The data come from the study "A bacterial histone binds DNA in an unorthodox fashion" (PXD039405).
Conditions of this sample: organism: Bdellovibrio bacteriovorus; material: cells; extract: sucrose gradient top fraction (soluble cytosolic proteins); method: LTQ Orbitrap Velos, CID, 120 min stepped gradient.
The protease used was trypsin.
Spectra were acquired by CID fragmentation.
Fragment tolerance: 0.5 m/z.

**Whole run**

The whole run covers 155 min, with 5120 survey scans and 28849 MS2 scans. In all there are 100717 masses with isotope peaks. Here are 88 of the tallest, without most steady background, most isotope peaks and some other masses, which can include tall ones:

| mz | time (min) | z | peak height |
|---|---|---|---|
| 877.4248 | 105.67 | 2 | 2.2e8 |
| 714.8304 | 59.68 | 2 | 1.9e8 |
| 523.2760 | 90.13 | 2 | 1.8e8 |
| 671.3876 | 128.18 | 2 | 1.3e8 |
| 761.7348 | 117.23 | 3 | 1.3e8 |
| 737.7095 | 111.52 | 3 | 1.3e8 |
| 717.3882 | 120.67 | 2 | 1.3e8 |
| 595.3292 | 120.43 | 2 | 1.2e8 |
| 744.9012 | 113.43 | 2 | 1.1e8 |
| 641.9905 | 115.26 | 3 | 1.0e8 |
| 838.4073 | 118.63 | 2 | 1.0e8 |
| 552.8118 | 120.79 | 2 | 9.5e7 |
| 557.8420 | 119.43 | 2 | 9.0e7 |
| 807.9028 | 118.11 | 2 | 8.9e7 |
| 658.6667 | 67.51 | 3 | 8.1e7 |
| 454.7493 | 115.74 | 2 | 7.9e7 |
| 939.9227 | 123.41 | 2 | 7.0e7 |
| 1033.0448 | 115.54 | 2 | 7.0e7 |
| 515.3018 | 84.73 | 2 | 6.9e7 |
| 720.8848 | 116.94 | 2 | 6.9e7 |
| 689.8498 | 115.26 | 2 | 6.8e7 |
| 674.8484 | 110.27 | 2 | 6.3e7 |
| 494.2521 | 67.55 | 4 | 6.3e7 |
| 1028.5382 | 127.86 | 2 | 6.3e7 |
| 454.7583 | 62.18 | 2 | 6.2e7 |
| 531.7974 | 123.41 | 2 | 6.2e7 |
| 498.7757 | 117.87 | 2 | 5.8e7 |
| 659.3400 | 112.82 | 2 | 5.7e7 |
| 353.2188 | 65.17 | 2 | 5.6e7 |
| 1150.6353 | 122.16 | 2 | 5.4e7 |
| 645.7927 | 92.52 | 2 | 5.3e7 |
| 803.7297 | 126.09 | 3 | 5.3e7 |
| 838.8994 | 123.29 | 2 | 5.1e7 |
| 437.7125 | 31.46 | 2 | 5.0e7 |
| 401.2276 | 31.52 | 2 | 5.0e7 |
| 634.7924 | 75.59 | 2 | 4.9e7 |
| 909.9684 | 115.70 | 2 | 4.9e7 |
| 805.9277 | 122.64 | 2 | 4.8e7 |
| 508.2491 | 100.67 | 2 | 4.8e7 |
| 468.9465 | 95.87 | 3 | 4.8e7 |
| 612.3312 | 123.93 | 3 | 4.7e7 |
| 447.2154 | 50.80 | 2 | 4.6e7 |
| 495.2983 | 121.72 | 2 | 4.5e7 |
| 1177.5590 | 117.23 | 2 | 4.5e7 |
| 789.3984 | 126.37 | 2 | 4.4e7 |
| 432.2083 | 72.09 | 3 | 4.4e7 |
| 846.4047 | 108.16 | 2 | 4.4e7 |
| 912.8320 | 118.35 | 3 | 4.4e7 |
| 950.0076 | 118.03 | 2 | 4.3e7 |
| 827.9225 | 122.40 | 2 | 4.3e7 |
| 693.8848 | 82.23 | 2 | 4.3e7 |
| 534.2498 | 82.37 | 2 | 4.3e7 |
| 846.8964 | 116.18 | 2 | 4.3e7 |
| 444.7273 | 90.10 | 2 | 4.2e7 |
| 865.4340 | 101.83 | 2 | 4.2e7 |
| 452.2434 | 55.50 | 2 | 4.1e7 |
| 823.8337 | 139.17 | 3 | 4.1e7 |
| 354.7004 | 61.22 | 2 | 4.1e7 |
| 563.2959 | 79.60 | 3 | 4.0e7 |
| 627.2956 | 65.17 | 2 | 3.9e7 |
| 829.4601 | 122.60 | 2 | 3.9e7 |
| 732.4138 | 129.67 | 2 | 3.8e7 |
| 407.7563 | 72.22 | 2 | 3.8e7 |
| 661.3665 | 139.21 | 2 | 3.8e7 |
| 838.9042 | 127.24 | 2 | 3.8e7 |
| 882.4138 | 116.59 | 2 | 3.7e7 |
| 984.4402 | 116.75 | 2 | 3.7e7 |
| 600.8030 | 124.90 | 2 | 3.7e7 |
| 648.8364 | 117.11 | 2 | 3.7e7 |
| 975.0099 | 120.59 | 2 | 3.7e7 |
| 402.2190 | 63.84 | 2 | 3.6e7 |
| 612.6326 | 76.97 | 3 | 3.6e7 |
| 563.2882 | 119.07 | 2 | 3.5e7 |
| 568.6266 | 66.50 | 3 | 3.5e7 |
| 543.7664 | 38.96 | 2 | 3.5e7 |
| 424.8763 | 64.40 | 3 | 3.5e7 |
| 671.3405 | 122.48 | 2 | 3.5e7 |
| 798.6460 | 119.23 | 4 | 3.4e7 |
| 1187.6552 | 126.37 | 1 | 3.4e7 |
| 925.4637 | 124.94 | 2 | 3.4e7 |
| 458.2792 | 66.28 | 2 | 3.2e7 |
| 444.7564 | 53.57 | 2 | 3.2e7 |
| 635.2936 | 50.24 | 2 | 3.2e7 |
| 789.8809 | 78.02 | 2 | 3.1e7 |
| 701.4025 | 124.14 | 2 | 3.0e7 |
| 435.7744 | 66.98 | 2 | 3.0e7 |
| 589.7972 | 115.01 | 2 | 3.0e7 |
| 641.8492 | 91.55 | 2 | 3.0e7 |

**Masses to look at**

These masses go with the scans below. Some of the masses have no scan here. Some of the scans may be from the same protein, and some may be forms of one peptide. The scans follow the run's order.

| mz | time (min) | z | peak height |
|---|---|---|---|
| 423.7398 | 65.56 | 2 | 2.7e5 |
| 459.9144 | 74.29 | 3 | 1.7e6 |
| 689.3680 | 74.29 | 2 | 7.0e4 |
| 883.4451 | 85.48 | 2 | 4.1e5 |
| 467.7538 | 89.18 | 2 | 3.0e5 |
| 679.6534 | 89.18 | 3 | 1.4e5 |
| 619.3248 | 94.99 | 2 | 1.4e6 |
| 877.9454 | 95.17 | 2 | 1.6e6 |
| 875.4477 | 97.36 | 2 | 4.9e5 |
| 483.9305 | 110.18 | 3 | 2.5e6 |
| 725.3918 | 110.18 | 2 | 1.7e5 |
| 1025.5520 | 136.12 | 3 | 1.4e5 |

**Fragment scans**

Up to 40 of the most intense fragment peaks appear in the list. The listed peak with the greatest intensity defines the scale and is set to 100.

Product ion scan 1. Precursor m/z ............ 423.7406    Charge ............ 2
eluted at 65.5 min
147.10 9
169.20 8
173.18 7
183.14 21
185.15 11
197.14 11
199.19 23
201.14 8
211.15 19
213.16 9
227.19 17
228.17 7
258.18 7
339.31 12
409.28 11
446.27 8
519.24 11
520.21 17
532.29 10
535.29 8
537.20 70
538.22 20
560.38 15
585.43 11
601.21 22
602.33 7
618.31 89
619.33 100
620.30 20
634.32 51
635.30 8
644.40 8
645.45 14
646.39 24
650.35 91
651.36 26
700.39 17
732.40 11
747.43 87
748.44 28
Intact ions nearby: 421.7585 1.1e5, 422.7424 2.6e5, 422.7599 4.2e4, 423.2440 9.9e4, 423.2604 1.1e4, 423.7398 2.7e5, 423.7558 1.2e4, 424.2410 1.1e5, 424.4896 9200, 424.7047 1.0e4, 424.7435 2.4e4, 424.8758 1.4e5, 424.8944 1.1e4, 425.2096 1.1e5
Best candidate: VPLQFDK (prob. 0.99)
Protein: Type 2 DNA topoisomerase 6 subunit B (top6B, Q6MJB6)
Fragment assignments: 147.10 y1 | 409.28 y3 | 537.20 y4 | 650.35 y5 | 747.43 y6 | 197.14 b2 | 585.43 b5 | 700.39 b6 | 519.24 y4-H2O | 520.21 y4-NH3 | 169.20 a2 | 538.22 y4 M+1 | 651.36 y5 M+1 | 748.44 y6 M+1

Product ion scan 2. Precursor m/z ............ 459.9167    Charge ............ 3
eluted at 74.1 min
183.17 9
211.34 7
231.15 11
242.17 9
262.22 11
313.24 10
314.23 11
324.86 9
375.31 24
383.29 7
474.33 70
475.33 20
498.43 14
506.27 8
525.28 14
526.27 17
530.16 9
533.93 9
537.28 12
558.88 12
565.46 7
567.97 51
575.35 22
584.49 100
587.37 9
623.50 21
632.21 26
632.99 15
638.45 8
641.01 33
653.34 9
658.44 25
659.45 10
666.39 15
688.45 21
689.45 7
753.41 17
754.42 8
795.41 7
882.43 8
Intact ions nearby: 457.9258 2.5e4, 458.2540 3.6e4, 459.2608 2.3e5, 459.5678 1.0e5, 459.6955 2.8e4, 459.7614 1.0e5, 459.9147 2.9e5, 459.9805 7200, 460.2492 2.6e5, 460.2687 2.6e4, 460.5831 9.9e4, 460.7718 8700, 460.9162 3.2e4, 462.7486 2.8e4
Best candidate: PLTALSEEDFKK (prob. 0.99)
Protein: Type 2 DNA topoisomerase 6 subunit B (top6B, Q6MJB6)
Fragment assignments: 537.28 y4 | 666.39 y5 | 795.41 y6 | 882.43 y7 | 498.43 y8^2+ | 533.93 y9^2+ | 584.49 y10^2+ | 641.01 y11^2+ | 211.34 b2 | 383.29 b4 | 565.46 b6-H2O | 183.17 a2

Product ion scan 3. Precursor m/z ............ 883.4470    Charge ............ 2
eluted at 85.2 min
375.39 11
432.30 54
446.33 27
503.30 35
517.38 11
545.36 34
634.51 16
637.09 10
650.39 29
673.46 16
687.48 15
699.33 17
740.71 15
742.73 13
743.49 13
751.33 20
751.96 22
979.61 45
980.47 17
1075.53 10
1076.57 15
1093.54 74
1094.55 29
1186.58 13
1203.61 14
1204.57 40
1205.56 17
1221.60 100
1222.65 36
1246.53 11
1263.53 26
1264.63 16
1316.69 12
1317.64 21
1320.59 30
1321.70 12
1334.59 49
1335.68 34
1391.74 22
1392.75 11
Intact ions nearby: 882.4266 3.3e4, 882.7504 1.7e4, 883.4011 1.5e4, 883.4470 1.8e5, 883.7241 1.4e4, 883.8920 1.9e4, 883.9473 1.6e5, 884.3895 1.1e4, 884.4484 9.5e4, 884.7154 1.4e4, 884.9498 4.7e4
Best candidate: VFQAVQNTDLM[Oxidation]APSTK (prob. 0.98)
Protein: Type 2 DNA topoisomerase 6 subunit B (top6B, Q6MJB6)
Fragment assignments: 432.30 y4 | 503.30 y5 | 650.39 y6 | 979.61 y9 | 1093.54 y10 | 1221.60 y11 | 1320.59 y12 | 1391.74 y13 | 375.39 b3 | 446.33 b4 | 545.36 b5 | 673.46 b6 | 1263.53 b11 | 1334.59 b12 | 1075.53 y10-H2O | 1076.57 y10-NH3 | 1203.61 y11-H2O | 1204.57 y11-NH3 | 687.48 y13-H2O^2+ | 1246.53 b11-NH3 | 1316.69 b12-H2O | 1317.64 b12-NH3 | 517.38 a5 | 980.47 y9 M+1 | 1094.55 y10 M+1 | 1205.56 y11-NH3 M+1 | 1222.65 y11 M+1 | 1264.63 b11 M+1 | 1321.70 y12 M+1 | 1335.68 b12 M+1 | 1392.75 y13 M+1

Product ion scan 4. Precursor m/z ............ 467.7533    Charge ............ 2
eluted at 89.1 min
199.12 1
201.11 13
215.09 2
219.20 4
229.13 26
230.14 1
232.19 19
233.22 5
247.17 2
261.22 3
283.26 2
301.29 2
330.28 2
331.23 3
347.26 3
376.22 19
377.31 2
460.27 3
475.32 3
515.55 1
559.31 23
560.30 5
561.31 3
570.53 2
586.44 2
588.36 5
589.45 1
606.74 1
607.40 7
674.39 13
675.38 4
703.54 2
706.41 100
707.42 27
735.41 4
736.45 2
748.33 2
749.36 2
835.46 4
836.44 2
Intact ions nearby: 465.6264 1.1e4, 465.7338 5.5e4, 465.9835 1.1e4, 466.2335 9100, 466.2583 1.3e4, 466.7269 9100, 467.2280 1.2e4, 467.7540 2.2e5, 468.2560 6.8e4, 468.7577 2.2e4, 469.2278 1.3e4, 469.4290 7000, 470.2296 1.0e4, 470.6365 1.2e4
Best candidate: VEFVLDGR (prob. 0.99)
Protein: Type 2 DNA topoisomerase 6 subunit B (top6B, Q6MJB6)
Fragment assignments: 232.19 y2 | 347.26 y3 | 460.27 y4 | 559.31 y5 | 706.41 y6 | 835.46 y7 | 229.13 b2 | 376.22 b3 | 475.32 b4 | 588.36 b5 | 201.11 a2 | 377.31 b3 M+1 | 560.30 y5 M+1 | 589.45 b5 M+1 | 707.42 y6 M+1 | 836.44 y7 M+1

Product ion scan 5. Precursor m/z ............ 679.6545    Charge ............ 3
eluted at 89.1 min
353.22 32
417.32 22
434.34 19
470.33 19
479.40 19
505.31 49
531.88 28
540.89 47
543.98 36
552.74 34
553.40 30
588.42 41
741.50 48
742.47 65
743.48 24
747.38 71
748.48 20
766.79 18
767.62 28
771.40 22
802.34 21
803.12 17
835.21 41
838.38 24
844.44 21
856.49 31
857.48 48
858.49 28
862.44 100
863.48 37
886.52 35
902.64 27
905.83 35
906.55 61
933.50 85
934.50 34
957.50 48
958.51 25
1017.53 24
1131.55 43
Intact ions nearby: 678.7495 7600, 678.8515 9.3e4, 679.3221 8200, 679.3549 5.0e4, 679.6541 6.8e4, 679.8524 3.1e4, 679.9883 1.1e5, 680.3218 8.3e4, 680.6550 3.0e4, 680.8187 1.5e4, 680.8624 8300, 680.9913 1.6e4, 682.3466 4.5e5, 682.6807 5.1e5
Best candidate: LLGRDSEDAM[Oxidation]ADLEAAESK (prob. 0.99)
Protein: Type 2 DNA topoisomerase 6 subunit B (top6B, Q6MJB6)
Fragment assignments: 434.34 y4 | 505.31 y5 | 747.38 y7 | 862.44 y8 | 933.50 y9 | 540.89 y10^2+ | 905.83 y17^2+ | 771.40 b7 | 886.52 b8 | 957.50 b9 | 479.40 b9^2+ | 552.74 b10^2+ | 588.42 b11^2+ | 766.79 b14^2+ | 802.34 b15^2+ | 838.38 b16^2+ | 902.64 b17^2+ | 417.32 y4-NH3 | 844.44 y8-H2O | 531.88 y10-H2O^2+ | 470.33 b9-H2O^2+ | 543.98 b10-H2O^2+ | 748.48 y7 M+1 | 863.48 y8 M+1 | 934.50 y9 M+1 | 958.51 b9 M+1

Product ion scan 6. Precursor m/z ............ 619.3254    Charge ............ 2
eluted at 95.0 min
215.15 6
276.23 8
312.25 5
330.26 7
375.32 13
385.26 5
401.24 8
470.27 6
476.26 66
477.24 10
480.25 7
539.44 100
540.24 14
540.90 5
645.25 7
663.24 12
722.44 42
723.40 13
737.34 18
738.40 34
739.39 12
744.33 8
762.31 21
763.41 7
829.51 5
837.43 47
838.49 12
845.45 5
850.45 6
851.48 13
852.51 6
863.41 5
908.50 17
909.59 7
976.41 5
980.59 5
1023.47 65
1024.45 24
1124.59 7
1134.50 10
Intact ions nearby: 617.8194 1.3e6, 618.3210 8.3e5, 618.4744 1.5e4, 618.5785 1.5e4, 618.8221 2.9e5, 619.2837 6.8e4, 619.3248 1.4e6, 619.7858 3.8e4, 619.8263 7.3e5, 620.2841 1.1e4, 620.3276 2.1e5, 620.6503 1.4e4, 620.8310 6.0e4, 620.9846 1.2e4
Best candidate: LTDADFVTVTR (prob. 0.99)
Protein: Type 2 DNA topoisomerase 6 subunit B (top6B, Q6MJB6)
Fragment assignments: 276.23 y2 | 375.32 y3 | 476.26 y4 | 722.44 y6 | 837.43 y7 | 908.50 y8 | 1023.47 y9 | 1124.59 y10 | 215.15 b2 | 330.26 b3 | 401.24 b4 | 663.24 b6 | 762.31 b7 | 863.41 b8 | 312.25 b3-H2O | 645.25 b6-H2O | 744.33 b7-H2O | 845.45 b8-H2O | 477.24 y4 M+1 | 723.40 y6 M+1 | 763.41 b7 M+1 | 838.49 y7 M+1 | 909.59 y8 M+1 | 1024.45 y9 M+1

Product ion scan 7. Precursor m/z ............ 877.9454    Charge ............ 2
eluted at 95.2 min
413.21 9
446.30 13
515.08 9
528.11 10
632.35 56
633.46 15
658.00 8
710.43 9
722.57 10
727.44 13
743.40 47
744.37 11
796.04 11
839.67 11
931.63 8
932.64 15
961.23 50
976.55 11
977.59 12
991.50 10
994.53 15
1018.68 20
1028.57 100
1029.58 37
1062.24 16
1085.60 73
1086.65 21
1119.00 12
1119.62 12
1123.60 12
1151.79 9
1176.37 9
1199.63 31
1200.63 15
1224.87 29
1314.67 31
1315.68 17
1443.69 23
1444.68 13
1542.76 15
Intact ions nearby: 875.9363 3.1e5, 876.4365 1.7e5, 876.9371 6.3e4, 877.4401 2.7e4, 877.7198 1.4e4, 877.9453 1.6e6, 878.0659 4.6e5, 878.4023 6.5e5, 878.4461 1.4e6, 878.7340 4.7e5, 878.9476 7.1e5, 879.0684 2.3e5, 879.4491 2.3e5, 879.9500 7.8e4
Best candidate: IVVEDNGPGIEGEDLAK (prob. 0.99)
Protein: Type 2 DNA topoisomerase 6 subunit B (top6B, Q6MJB6)
Fragment assignments: 446.30 y4 | 632.35 y6 | 931.63 y9 | 1028.57 y10 | 515.08 y10^2+ | 1085.60 y11 | 1199.63 y12 | 1314.67 y13 | 658.00 y13^2+ | 1443.69 y14 | 722.57 y14^2+ | 1542.76 y15 | 727.44 b7 | 994.53 b10 | 1123.60 b11 | 743.40 y7-H2O | 710.43 b7-NH3 | 976.55 b10-H2O | 977.59 b10-NH3 | 633.46 y6 M+1 | 1029.58 y10 M+1 | 1086.65 y11 M+1 | 1200.63 y12 M+1 | 1315.68 y13 M+1 | 1444.68 y14 M+1

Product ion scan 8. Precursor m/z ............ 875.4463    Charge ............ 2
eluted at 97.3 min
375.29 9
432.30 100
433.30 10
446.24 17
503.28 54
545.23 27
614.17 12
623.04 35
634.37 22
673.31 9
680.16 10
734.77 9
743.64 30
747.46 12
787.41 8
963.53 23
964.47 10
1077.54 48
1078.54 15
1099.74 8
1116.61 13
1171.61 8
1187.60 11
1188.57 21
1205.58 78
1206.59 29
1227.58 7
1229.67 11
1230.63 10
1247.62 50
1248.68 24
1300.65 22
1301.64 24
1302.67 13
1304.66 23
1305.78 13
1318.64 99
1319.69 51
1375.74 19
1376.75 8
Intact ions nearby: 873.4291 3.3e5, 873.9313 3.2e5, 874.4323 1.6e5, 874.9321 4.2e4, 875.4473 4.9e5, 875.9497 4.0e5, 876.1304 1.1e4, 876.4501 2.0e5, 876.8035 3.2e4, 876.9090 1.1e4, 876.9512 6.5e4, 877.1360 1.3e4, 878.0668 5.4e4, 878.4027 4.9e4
Relative to scan 3, this peptide measures about 16.00 Da lighter. The peaks in common include scan 3's b3, b4, b5, b6, y4 and y5. Shifted by that mass: that scan's b11 to 1247.62, b12 to 1318.64, y6 to 634.37, y9 to 963.53, y10 to 1077.54.
Best candidate: VFQAVQNTDLMAPSTK (prob. 0.99)
Protein: Type 2 DNA topoisomerase 6 subunit B (top6B, Q6MJB6)
Fragment assignments: 432.30 y4 | 503.28 y5 | 634.37 y6 | 747.46 y7 | 963.53 y9 | 1077.54 y10 | 1205.58 y11 | 1304.66 y12 | 1375.74 y13 | 375.29 b3 | 446.24 b4 | 545.23 b5 | 673.31 b6 | 787.41 b7 | 1116.61 b10 | 1247.62 b11 | 1318.64 b12 | 1187.60 y11-H2O | 1188.57 y11-NH3 | 1099.74 b10-NH3 | 1229.67 b11-H2O | 1300.65 b12-H2O | 1301.64 b12-NH3 | 433.30 y4 M+1 | 964.47 y9 M+1 | 1078.54 y10 M+1 | 1206.59 y11 M+1 | 1248.68 b11 M+1 | 1302.67 b12-NH3 M+1 | 1305.78 y12 M+1 | 1319.69 b12 M+1 | 1376.75 y13 M+1

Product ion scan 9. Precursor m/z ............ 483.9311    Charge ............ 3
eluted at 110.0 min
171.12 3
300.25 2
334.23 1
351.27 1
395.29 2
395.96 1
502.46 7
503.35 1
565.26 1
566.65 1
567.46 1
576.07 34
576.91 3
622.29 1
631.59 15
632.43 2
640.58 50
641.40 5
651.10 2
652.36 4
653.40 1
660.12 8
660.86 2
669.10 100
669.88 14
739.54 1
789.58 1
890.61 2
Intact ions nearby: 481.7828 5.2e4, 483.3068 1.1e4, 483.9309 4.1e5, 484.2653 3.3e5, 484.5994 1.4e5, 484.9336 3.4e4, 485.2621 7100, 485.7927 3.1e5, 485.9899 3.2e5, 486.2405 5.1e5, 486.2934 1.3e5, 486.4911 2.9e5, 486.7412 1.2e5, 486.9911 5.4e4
Best candidate: LGEFITHSTLFGK (prob. 0.99)
Protein: Type 2 DNA topoisomerase 6 subunit B (top6B, Q6MJB6)
Fragment assignments: 395.29 y7^2+ | 502.46 y9^2+ | 576.07 y10^2+ | 640.58 y11^2+ | 669.10 y12^2+ | 171.12 b2 | 631.59 y11-H2O^2+ | 660.12 y12-H2O^2+

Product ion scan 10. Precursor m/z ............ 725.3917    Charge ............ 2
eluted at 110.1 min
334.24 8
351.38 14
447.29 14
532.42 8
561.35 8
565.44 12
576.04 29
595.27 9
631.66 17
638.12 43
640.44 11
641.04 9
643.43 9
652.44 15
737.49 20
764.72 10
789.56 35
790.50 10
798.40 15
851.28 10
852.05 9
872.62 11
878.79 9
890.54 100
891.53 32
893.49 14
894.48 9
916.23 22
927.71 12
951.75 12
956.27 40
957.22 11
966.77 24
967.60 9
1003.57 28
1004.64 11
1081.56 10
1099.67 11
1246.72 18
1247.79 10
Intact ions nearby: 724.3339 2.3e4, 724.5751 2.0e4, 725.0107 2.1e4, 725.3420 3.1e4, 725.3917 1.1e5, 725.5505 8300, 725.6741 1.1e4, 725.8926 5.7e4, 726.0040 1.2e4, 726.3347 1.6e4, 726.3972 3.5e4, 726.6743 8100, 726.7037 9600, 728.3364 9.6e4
Best candidate: LGEFITHSTLFGK (prob. 0.99)
Protein: Type 2 DNA topoisomerase 6 subunit B (top6B, Q6MJB6)
Fragment assignments: 351.38 y3 | 565.44 y5 | 652.44 y6 | 789.56 y7 | 890.54 y8 | 1003.57 y9 | 576.04 y10^2+ | 640.44 y11^2+ | 447.29 b4 | 798.40 b7 | 1099.67 b10 | 1246.72 b11 | 334.24 y3-NH3 | 643.43 b6-H2O | 1081.56 b10-H2O | 532.42 a5 | 790.50 y7 M+1 | 891.53 y8 M+1 | 1004.64 y9 M+1 | 1247.79 b11 M+1

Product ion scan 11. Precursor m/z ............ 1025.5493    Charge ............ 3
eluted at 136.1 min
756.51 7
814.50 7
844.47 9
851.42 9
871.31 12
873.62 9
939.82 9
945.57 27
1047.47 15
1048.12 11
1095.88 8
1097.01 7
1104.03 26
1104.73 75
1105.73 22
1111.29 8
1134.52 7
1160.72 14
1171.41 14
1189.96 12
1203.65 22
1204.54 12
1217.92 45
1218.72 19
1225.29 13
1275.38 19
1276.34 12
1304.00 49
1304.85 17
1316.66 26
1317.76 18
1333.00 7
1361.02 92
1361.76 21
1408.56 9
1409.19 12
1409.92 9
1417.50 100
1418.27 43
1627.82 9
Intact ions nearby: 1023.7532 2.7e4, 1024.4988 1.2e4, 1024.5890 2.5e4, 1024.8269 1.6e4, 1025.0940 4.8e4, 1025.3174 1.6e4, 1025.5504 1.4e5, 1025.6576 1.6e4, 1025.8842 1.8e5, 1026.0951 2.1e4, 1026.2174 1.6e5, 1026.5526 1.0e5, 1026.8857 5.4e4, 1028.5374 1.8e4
Best candidate: IQLNGDGGLLTYIEGTILVNPHMTITYK (prob. 0.99)
Protein: Type 2 DNA topoisomerase 6 subunit B (top6B, Q6MJB6)
Fragment assignments: 756.51 y6 | 1203.65 y10 | 1316.66 y11 | 1047.47 y18^2+ | 1104.03 y19^2+ | 1217.92 y22^2+ | 1275.38 y23^2+ | 1304.00 y24^2+ | 1361.02 y25^2+ | 1417.50 y26^2+ | 945.57 y26^3+ | 1333.00 b25^2+ | 851.42 b9-NH3 | 1627.82 b16-H2O | 814.50 b16-H2O^2+ | 1204.54 y10 M+1 | 1317.76 y11 M+1

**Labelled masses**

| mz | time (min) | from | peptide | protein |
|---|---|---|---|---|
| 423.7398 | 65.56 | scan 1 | VPLQFDK | top6B |
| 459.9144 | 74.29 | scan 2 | PLTALSEEDFKK | top6B |
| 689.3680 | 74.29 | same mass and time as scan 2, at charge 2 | PLTALSEEDFKK | top6B |
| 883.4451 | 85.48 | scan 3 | VFQAVQNTDLM[Oxidation]APSTK | top6B |
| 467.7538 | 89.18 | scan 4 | VEFVLDGR | top6B |
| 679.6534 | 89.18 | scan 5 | LLGRDSEDAM[Oxidation]ADLEAAESK | top6B |
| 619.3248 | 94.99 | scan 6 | LTDADFVTVTR | top6B |
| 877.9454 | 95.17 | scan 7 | IVVEDNGPGIEGEDLAK | top6B |
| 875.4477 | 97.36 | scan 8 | VFQAVQNTDLMAPSTK | top6B |
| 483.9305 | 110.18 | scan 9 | LGEFITHSTLFGK | top6B |
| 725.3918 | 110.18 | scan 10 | LGEFITHSTLFGK | top6B |
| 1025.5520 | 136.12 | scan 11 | IQLNGDGGLLTYIEGTILVNPHMTITYK | top6B |

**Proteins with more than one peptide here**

- Scans 1, 2, 3, 4, 5, 6, 7, 8, 9, 10 and 11: 9 peptides of Type 2 DNA topoisomerase 6 subunit B (top6B, Q6MJB6). These scans cover residues 73-89, 173-219, 240-252, 287-314, 381-387 and 512-530 of its 589 residues.